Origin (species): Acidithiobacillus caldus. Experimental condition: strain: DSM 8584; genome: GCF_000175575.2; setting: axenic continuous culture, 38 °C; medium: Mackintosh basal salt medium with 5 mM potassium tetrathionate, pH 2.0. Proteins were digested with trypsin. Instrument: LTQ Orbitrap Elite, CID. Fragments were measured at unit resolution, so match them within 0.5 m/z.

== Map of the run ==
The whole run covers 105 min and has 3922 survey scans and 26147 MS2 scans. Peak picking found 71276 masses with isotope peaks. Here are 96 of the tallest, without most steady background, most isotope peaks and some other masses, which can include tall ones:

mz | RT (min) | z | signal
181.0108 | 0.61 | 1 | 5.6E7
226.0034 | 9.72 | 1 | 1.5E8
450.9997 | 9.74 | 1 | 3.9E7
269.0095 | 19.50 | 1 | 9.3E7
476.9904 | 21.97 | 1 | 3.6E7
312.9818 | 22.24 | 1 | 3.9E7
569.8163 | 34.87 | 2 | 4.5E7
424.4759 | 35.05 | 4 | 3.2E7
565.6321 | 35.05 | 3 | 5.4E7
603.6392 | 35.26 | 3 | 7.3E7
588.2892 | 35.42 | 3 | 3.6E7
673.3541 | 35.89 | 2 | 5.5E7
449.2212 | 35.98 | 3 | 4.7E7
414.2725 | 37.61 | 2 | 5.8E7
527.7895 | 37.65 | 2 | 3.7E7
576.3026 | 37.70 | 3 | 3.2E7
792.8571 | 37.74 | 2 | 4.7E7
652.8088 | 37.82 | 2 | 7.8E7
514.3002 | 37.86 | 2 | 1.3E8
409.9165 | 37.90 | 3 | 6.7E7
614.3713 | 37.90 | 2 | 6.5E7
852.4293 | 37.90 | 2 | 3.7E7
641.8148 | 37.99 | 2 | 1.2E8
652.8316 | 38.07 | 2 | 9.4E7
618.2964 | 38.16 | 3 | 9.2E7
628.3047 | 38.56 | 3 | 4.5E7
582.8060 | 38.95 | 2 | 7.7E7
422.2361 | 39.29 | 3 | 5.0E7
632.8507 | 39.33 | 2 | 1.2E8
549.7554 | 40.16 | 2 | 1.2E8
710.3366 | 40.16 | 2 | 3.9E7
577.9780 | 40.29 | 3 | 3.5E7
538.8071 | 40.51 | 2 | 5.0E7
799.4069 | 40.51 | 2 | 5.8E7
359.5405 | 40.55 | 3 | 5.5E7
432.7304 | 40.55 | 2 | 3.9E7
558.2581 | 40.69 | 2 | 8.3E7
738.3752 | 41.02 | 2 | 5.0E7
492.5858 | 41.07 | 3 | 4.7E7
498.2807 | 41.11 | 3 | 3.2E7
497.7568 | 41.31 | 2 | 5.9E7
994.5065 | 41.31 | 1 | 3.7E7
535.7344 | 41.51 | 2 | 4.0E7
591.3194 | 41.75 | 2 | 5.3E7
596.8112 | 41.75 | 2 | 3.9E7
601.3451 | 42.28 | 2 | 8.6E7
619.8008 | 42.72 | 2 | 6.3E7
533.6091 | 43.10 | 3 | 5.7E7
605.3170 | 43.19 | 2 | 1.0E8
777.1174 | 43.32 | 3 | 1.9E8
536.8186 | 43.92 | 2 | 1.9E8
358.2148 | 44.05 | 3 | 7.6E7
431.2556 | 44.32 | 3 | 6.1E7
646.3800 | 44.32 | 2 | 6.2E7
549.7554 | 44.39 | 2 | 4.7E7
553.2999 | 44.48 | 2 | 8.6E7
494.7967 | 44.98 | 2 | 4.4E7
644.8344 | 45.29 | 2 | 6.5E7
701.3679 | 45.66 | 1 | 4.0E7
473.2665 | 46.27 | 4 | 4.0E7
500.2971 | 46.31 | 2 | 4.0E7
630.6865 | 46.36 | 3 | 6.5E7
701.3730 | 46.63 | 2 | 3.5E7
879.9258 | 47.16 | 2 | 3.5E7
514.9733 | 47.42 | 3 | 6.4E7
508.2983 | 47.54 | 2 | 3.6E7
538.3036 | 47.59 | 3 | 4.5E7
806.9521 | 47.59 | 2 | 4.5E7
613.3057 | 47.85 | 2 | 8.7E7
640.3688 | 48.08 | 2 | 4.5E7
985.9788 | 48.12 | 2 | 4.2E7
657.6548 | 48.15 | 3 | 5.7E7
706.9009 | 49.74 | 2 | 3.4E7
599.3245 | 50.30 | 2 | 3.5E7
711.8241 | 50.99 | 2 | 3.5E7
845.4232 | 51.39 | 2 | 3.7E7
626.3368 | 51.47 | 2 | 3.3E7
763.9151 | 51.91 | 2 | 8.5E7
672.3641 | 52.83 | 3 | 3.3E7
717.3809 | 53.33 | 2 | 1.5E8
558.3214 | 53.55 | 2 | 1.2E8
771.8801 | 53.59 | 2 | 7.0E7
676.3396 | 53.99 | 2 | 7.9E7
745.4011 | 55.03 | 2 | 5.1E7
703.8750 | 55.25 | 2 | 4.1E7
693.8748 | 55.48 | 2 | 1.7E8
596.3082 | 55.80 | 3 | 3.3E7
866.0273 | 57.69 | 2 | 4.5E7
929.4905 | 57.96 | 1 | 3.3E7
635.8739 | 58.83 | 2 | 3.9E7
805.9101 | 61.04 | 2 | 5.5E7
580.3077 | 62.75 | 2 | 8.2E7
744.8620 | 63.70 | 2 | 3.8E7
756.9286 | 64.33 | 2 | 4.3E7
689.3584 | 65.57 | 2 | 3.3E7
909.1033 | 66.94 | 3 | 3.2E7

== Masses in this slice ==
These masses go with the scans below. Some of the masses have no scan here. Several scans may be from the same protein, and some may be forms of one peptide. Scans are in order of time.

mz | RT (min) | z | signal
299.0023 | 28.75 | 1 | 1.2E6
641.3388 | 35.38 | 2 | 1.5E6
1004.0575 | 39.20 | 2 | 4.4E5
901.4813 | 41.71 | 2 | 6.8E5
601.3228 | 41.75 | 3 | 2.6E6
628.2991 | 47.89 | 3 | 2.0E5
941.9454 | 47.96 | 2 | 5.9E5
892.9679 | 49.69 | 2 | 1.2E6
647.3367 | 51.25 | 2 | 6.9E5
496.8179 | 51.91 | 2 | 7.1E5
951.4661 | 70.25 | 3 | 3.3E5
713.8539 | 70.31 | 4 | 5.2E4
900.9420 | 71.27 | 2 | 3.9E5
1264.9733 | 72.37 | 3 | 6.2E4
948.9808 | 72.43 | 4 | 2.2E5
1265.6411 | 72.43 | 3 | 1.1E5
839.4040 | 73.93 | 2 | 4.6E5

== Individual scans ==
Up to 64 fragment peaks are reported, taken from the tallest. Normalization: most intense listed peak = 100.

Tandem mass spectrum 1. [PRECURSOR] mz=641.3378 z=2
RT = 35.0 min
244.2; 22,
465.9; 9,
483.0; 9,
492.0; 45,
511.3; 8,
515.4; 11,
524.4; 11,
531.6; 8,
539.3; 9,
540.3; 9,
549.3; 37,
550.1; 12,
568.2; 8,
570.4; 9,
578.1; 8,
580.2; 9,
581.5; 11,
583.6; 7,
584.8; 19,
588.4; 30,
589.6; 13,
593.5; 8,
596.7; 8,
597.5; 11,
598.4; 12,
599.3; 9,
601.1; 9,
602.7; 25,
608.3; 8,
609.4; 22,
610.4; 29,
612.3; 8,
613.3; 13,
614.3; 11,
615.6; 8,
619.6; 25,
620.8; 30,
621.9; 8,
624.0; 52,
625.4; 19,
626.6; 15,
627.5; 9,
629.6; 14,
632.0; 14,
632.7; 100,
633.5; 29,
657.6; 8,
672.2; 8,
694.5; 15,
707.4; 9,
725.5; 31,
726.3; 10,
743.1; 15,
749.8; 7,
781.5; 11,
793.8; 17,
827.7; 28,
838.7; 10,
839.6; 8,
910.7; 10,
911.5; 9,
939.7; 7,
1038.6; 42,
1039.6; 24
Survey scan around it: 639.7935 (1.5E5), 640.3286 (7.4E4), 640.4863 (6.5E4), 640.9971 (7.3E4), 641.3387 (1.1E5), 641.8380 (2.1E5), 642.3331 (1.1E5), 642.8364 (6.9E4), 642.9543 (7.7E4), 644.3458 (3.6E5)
Ions assigned: y2 = 244.2 | y6 = 588.4 | y7 = 725.5 | y8 = 838.7 | y10++ = 492.0 | y11++ = 549.3 | b7 = 694.5 | b10 = 939.7 | b11 = 1038.6 | b6-H2O = 539.3 | parent-H2O++ = 632.7 | y6 isotope = 589.6 | y7 isotope = 726.3 | b11 isotope = 1039.6
Candidates:
1. LADGSIHGGMVPK: 0.99

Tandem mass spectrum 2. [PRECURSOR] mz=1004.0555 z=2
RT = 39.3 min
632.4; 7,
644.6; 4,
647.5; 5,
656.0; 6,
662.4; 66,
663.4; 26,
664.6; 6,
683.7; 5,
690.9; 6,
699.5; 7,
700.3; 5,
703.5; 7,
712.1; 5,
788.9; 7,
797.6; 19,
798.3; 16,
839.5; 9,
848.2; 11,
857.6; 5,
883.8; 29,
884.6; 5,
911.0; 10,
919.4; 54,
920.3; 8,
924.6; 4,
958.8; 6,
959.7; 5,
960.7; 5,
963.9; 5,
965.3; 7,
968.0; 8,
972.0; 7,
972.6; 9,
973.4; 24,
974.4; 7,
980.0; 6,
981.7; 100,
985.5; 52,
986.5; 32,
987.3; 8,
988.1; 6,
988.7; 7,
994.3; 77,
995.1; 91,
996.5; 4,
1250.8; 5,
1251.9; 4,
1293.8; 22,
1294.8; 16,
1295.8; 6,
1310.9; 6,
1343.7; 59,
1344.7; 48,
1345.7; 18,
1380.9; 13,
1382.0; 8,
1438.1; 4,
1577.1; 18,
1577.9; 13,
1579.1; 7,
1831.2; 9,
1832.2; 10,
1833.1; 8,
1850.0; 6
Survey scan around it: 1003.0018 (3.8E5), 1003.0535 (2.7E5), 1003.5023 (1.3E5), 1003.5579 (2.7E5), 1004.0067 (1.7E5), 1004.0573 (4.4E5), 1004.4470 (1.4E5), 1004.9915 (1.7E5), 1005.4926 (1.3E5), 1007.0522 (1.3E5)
Ions assigned: nothing assigned
Candidates: unknown

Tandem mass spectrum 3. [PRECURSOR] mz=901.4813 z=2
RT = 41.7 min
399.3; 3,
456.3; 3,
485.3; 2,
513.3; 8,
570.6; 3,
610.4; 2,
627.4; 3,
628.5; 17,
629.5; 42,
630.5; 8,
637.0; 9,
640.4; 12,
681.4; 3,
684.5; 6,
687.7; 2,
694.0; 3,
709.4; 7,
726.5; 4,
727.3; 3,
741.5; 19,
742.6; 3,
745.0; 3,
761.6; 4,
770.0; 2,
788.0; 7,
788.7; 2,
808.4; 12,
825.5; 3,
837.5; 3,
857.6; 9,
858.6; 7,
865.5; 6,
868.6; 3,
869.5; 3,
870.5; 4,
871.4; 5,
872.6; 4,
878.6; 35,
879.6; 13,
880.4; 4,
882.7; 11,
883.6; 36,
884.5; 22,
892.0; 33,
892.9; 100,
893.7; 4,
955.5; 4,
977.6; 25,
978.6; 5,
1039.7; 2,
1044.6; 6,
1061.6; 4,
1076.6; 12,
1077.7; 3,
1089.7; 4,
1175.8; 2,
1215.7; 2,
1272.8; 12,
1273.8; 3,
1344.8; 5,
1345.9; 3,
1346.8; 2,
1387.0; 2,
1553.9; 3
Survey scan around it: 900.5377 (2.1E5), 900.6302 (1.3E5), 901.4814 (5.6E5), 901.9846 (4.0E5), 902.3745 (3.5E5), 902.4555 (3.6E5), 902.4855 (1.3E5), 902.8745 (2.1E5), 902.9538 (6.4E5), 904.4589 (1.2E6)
Ions assigned: y7 = 684.5 | y8 = 741.5 | y9 = 878.6 | y10 = 977.6 | y11 = 1076.6 | y13 = 1272.8 | y13++ = 637.0 | y14 = 1387.0 | y14++ = 694.0 | y16++ = 788.0 | b7 = 726.5 | b8 = 825.5 | b10 = 1061.6 | y4-NH3 = 456.3 | b4-NH3 = 399.3 | b5-NH3 = 513.3 | b6-NH3 = 610.4 | b7-NH3 = 709.4 | b8-NH3 = 808.4 | b10-NH3 = 1044.6 | b13-NH3 = 1215.7 | b16-NH3 = 1553.9 | parent-H2O++ = 892.9 | y8 isotope = 742.6 | y9 isotope = 879.6 | y10 isotope = 978.6 | y11 isotope = 1077.7 | y13 isotope = 1273.8
Candidates:
1. QVGMNPVVVHGGGPQIGR: 0.99

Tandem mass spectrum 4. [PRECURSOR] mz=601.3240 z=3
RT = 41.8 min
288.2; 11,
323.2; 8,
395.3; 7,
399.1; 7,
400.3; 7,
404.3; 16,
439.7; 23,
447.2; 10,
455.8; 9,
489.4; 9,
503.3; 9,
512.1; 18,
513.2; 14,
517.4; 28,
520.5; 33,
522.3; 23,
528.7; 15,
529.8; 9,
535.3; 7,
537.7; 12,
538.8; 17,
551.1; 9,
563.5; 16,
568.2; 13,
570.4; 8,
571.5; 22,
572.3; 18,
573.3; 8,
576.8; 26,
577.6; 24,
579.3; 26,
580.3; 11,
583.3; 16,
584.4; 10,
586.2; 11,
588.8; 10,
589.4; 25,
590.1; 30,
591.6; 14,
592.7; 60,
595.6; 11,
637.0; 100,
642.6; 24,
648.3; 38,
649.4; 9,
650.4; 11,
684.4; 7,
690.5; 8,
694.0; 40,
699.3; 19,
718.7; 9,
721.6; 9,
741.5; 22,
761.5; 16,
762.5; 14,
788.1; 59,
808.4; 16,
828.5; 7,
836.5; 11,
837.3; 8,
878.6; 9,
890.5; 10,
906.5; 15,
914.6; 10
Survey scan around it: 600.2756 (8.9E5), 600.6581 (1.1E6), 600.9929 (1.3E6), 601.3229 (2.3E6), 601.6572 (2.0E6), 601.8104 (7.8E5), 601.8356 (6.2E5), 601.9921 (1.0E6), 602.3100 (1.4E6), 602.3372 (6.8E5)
Same neutral mass as scan 3, in a different charge state and at about the same time. The peaks in common include scan 3's y7, y8, y9, y13++, y14++ and y16++.
Ions assigned: y5 = 570.4 | y7 = 684.4 | y8 = 741.5 | y9 = 878.6 | y9++ = 439.7 | y10++ = 489.4 | y11++ = 538.8 | y13++ = 637.0 | y14++ = 694.0 | y16++ = 788.1 | y17-H2O++ = 828.5 | b4-NH3 = 399.1 | b8-NH3 = 808.4 | b12++ or y12++ = 588.8 | parent-H2O+++ = 595.6
Candidates:
1. QVGMNPVVVHGGGPQIGR: 0.99

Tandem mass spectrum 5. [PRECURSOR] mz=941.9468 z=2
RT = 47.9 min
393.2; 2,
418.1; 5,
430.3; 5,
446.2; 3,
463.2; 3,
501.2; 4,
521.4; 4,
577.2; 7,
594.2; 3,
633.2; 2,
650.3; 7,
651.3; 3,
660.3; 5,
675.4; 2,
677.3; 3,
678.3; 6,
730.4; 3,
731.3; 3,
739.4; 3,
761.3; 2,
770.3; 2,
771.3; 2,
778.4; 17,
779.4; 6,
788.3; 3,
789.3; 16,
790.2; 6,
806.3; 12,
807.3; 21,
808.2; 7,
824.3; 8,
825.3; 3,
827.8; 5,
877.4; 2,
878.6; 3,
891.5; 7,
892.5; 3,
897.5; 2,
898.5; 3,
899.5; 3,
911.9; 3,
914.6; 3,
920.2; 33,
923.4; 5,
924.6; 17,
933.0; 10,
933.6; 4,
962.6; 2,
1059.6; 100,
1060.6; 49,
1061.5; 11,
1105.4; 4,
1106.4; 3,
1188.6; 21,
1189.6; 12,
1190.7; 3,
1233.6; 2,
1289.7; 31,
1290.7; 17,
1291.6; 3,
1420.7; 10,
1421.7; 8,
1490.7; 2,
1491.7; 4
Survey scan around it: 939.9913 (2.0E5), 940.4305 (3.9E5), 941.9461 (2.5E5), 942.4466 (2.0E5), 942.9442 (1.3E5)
Ions assigned: y3 = 393.2 | y5 = 650.3 | y6 = 778.4 | y7 = 891.5 | y8 = 962.6 | y9 = 1059.6 | y10 = 1188.6 | y11 = 1289.7 | y12 = 1420.7 | y13 = 1491.7 | b5 = 463.2 | b6 = 594.2 | b8 = 824.3 | b11 = 1105.4 | b12 = 1233.6 | b14 = 1490.7 | y6-NH3 = 761.3 | b5-NH3 = 446.2 | b6-NH3 = 577.2 | b7-H2O = 677.3 | b7-NH3 = 678.3 | b8-H2O = 806.3 | b8-NH3 = 807.3 | parent-H2O++ = 933.0 | y5 isotope = 651.3 | y6 isotope = 779.4 | b8-NH3 isotope = 808.2 | b8 isotope = 825.3 | y7 isotope = 892.5 | y9 isotope = 1060.6 | b11 isotope = 1106.4 | y10 isotope = 1189.6 | y11 isotope = 1290.7 | y12 isotope = 1421.7
Candidates:
1. YGGNAMTEPALQEQFAR: 0.99

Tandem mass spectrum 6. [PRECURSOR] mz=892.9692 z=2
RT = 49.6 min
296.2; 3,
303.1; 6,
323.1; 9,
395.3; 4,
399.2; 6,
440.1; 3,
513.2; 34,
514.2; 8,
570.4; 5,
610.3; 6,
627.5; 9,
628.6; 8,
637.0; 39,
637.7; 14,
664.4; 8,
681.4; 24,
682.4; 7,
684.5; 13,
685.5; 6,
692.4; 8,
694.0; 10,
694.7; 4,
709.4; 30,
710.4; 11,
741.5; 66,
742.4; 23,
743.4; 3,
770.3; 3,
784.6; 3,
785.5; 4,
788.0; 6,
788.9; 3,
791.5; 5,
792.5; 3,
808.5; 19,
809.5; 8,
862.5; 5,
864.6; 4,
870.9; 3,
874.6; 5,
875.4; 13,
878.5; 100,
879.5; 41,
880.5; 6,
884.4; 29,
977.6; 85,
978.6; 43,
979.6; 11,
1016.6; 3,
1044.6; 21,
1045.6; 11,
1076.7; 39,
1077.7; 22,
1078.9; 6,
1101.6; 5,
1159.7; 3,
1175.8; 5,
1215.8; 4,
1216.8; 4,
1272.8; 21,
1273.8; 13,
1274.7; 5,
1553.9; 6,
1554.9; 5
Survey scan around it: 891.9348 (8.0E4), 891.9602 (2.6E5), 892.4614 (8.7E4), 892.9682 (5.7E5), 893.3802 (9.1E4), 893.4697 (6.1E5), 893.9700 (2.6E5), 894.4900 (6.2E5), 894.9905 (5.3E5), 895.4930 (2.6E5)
Relative to scan 3, the neutral mass is about 17.02 Da lighter. Shared peaks include that scan's y8, y9, y10, y11, y13, y13++, y14++ and y16++. Shifted by that mass: scan 3's b7 to 709.4, b8 to 808.5, b10 to 1044.6.
Ions assigned: y5 = 570.4 | y6 = 627.5 | y7 = 684.5 | y8 = 741.5 | y9 = 878.5 | y10 = 977.6 | y11 = 1076.7 | y12 = 1175.8 | y13 = 1272.8 | y13++ = 637.0 | y14++ = 694.0 | y16++ = 788.0 | b4 = 399.2 | b5 = 513.2 | b6 = 610.3 | b7 = 709.4 | b8 = 808.5 | b10 = 1044.6 | b11 = 1101.6 | b13 = 1215.8 | b16 = 1553.9 | b7-NH3 = 692.4 | b8-NH3 = 791.5 | a7 = 681.4 | a10 = 1016.6 | parent-H2O++ = 884.4 | b5 isotope = 514.2 | y7 isotope = 685.5 | b7 isotope = 710.4 | y8 isotope = 742.4 | b8-NH3 isotope = 792.5 | b8 isotope = 809.5 | y9 isotope = 879.5 | y10 isotope = 978.6 | b10 isotope = 1045.6 | y11 isotope = 1077.7 | b13 isotope = 1216.8 | y13 isotope = 1273.8 | b16 isotope = 1554.9
Candidates:
1. [-17.0265]-QVGMNPVVVHGGGPQIGR: 0.99

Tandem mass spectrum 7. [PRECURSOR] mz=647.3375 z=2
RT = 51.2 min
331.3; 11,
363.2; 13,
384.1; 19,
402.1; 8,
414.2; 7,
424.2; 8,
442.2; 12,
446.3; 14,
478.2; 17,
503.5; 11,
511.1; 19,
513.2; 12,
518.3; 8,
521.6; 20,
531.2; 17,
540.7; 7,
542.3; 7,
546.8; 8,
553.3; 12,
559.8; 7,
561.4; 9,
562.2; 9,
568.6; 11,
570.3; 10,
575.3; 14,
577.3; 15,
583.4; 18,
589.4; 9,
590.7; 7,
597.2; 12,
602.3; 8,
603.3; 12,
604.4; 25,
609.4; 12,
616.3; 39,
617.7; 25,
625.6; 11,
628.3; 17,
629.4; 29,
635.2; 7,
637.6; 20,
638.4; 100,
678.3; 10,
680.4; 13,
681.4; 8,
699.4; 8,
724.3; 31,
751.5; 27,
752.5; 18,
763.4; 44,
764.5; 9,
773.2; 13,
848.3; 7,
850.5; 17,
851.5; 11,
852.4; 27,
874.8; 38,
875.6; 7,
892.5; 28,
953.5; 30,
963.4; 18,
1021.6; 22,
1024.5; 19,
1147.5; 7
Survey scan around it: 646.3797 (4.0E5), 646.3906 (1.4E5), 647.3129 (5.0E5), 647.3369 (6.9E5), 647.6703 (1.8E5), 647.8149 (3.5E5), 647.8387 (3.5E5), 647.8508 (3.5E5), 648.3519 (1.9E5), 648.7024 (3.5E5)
Ions assigned: y3 = 363.2 | y4 = 478.2 | y5 = 577.3 | y6 = 724.3 | y7 = 852.4 | y8 = 953.5 | y9 = 1024.5 | y11++ = 590.7 | b5 = 442.2 | b6 = 570.3 | b5-H2O = 424.2 | b6-NH3 = 553.3 | b7-H2O = 699.4 | a5 = 414.2 | a6 = 542.3 | parent-H2O++ = 638.4
Candidates:
1. LGVATQFVDGMR: 0.99

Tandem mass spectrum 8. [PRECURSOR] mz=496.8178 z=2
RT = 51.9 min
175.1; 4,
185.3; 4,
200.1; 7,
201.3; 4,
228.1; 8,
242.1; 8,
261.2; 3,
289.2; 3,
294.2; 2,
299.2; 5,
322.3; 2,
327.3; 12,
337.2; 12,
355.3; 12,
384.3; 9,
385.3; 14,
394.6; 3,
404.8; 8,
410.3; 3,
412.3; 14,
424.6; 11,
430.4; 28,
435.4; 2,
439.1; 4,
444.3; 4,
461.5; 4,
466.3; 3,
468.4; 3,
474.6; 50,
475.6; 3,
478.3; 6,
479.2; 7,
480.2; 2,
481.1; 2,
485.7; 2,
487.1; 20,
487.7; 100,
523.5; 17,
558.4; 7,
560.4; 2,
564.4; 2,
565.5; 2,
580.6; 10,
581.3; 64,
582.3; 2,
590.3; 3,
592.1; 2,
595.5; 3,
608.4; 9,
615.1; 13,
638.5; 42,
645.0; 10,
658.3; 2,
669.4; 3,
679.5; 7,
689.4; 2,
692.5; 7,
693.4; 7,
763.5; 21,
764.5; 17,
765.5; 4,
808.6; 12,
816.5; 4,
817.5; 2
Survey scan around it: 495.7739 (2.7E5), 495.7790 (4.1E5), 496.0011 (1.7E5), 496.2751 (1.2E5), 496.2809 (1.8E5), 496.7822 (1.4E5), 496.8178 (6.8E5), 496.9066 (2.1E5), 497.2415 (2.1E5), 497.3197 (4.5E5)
Ions assigned: y1 = 175.1 | y3 = 385.3 | y5 = 581.3 | y6 = 638.5 | y8 = 808.6 | y8++ = 404.8 | b2 = 185.3 | b3 = 242.1 | b4 = 355.3 | b5 = 412.3 | b7 = 608.4 | y5-NH3 = 564.4 | b4-H2O = 337.2 | b7-H2O = 590.3 | a4 = 327.3 | a5 = 384.3 | parent-H2O++ = 487.7 | y5 isotope = 582.3
Candidates:
1. ALGLGPVPLR: 0.99

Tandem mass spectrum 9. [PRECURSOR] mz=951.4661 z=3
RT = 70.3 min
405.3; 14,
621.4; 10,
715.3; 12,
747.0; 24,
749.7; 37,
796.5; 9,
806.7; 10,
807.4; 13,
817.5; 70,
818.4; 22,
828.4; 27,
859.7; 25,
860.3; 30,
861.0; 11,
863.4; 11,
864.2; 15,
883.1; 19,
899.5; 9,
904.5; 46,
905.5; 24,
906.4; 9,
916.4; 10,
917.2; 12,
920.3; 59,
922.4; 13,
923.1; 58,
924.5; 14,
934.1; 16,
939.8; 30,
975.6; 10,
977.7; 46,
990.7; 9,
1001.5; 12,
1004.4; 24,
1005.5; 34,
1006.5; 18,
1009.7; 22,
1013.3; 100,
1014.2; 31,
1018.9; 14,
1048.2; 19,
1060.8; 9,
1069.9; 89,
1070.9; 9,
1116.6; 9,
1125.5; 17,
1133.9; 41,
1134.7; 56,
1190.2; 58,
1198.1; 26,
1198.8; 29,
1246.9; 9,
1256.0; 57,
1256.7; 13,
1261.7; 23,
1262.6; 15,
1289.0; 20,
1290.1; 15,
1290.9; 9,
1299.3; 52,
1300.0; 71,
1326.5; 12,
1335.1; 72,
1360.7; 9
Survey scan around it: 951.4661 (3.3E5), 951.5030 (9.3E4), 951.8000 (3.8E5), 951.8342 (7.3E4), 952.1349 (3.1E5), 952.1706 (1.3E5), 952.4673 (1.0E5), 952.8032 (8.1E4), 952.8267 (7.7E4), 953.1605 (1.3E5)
Ions assigned: y3 = 405.3 | y5 = 621.4 | y7 = 817.5 | y8 = 904.5 | y9 = 1005.5 | y11 = 1261.7 | y12 = 1360.7 | y13++ = 749.7 | y15++ = 863.4 | y16++ = 920.3 | y17++ = 977.7 | y18++ = 1013.3 | y19++ = 1069.9 | y20++ = 1133.9 | y21++ = 1198.1 | y22++ = 1256.0 | y23++ = 1299.3 | y24++ = 1335.1 | b7 = 715.3 | b8 = 828.4 | b9 = 899.5 | b14++ = 747.0 | b15++ = 796.5 | b17++ = 924.5 | b19-H2O++ = 1009.7 | b21++ or y10-NH3 = 1116.6 | y7 isotope = 818.4 | y8 isotope = 905.5 | y9 isotope = 1006.5 | y11 isotope = 1262.6
Candidates:
1. SPASDQEIADLLDHVQQTSPVTDMVR: 0.99

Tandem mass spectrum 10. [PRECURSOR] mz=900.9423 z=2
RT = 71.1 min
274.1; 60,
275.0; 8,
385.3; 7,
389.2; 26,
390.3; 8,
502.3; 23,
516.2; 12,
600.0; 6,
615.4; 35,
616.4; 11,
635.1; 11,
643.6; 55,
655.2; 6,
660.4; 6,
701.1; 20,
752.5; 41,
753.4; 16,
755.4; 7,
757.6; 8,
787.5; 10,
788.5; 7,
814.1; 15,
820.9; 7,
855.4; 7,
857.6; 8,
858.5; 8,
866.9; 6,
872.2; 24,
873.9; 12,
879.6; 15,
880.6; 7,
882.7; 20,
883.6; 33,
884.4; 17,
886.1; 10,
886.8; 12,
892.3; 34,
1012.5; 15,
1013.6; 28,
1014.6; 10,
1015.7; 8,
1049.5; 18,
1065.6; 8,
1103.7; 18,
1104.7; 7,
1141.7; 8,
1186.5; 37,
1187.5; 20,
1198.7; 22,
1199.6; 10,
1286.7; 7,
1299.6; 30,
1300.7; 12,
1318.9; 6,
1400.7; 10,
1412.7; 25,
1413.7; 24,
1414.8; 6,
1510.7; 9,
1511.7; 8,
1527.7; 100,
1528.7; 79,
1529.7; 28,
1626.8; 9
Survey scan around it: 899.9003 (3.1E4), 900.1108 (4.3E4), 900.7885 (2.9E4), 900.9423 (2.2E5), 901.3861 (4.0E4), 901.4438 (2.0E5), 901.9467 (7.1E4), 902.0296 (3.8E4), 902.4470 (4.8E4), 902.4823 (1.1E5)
Ions assigned: nothing assigned
Candidates: not identified

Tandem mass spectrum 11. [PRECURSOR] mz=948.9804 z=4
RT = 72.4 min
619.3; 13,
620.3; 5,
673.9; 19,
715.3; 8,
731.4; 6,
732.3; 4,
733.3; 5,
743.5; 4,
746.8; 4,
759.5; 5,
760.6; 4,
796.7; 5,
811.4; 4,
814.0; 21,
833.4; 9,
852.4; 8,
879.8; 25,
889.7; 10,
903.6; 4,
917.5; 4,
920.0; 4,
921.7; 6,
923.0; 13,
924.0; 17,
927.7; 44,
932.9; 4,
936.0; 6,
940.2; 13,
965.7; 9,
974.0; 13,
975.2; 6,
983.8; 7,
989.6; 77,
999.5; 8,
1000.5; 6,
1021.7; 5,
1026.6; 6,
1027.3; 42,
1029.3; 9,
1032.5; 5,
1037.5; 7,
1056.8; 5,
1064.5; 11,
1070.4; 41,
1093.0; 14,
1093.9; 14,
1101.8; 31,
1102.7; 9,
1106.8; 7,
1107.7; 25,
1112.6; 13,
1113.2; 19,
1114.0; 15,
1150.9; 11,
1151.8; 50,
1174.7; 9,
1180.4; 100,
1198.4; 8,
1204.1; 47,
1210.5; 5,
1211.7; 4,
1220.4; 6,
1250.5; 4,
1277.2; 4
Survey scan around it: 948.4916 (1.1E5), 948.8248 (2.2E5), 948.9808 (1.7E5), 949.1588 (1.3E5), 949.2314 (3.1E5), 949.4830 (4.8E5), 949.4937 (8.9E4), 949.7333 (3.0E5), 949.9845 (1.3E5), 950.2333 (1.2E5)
Ions assigned: y15++ = 879.8 | y16++ = 923.0 | y17++ = 974.0 | y18++ = 1037.5 | y19++ = 1101.8 | y22++ = 1277.2 | y23+++ = 889.7 | y26+++ = 989.6 | y27+++ = 1027.3 | y28+++ = 1070.4 | y31+++ = 1180.4 | y32+++ = 1204.1 | b7 = 715.3 | b8-NH3 = 811.4 | b21-H2O++ = 1107.7 | y20++ or y30+++ = 1150.9
Candidates:
1. SPASDQEIADLLDHVQQTSPVTDMVRYPTPVQVR: 0.99

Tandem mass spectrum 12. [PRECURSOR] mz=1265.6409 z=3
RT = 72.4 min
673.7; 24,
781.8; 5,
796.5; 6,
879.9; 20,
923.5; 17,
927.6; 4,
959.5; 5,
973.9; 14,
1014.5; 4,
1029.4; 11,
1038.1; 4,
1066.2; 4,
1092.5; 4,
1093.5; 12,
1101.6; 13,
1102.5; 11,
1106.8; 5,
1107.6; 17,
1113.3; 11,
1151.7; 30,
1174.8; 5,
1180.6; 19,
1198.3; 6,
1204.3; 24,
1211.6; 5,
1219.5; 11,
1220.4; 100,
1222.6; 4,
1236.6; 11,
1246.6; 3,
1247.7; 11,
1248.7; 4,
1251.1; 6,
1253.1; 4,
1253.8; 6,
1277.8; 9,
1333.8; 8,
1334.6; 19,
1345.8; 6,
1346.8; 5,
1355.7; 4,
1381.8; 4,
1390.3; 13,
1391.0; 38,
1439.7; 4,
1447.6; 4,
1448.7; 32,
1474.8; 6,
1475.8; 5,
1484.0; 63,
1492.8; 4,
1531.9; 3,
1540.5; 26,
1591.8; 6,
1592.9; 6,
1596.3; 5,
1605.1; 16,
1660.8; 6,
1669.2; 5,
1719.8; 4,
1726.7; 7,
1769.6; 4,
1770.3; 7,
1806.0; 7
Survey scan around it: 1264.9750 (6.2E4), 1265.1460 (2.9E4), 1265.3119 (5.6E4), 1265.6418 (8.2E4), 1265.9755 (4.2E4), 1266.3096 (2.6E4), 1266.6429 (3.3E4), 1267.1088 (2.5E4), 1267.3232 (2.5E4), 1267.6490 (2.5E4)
Ions assigned: y15++ = 879.9 | y16++ = 923.5 | y17++ = 973.9 | y18++ = 1038.1 | y20++ = 1151.7 | y21++ = 1220.4 | y22++ = 1277.8 | y23++ = 1334.6 | y24++ = 1391.0 | y25++ = 1448.7 | y26++ = 1484.0 | y27++ = 1540.5 | y28++ = 1605.1 | y29++ = 1669.2 | y29+++ = 1113.3 | y31+++ = 1180.6 | y32+++ = 1204.3 | y33+++ = 1236.6 | b10 = 1014.5 | b13 = 1355.7 | b14 = 1492.8 | b15 = 1591.8 | b15++ = 796.5 | b16 = 1719.8 | b12-H2O = 1222.6 | y18-H2O++ or y18-NH3++ = 1029.4 | y19-H2O++ or y19-NH3++ = 1093.5 | b15 isotope = 1592.9
Candidates:
1. SPASDQEIADLLDHVQQTSPVTDMVRYPTPVQ[+0.9840]VR via the M+1 peak: 0.65
2. SPASDQEIADLLDHVQQ[+0.9840]TSPVTDMVRYPTPVQVR via the M+1 peak: 0.25

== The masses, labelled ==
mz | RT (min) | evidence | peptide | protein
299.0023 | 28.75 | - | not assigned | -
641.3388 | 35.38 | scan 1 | LADGSIHGGMVPK | argB
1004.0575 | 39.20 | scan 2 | not assigned | -
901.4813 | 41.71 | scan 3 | QVGMNPVVVHGGGPQIGR | argB
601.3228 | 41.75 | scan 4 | QVGMNPVVVHGGGPQIGR | argB
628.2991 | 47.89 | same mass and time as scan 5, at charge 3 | YGGNAMTEPALQEQFAR | argB
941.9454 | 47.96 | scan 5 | YGGNAMTEPALQEQFAR | argB
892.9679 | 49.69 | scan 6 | [-17.0265]-QVGMNPVVVHGGGPQIGR | argB
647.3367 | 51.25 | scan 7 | LGVATQFVDGMR | argB
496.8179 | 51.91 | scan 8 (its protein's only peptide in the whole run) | ALGLGPVPLR | der (rests on one peptide)
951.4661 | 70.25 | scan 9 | SPASDQEIADLLDHVQQTSPVTDMVR | Osmotically inducible protein OsmC (A0A1E7YU56)
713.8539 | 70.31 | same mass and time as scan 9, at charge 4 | SPASDQEIADLLDHVQQTSPVTDMVR | Osmotically inducible protein OsmC (A0A1E7YU56)
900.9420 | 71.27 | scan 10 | not assigned | -
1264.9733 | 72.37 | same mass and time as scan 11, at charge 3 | SPASDQEIADLLDHVQQTSPVTDMVRYPTPVQVR | Osmotically inducible protein OsmC (A0A1E7YU56)
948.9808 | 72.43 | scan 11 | SPASDQEIADLLDHVQQTSPVTDMVRYPTPVQVR | Osmotically inducible protein OsmC (A0A1E7YU56)
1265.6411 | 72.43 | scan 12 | SPASDQEIADLLDHVQQTSPVTDMVRYPTPVQ[+0.9840]VR via the M+1 peak (uncertain) | Osmotically inducible protein OsmC (A0A1E7YU56)
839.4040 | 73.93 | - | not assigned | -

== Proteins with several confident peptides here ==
- Scans 1, 3, 4, 5, 6 and 7: 4 peptides of Acetylglutamate kinase (argB, A0A1E7YID4). These scans cover residues 33-49, 56-73, 78-89 and 233-245 of its 289 residues.
- Scans 9, 11 and 12: 2 peptides of Osmotically inducible protein OsmC (BAE30_10085, A0A1E7YU56). These scans cover residues 76-109 of its 114 residues.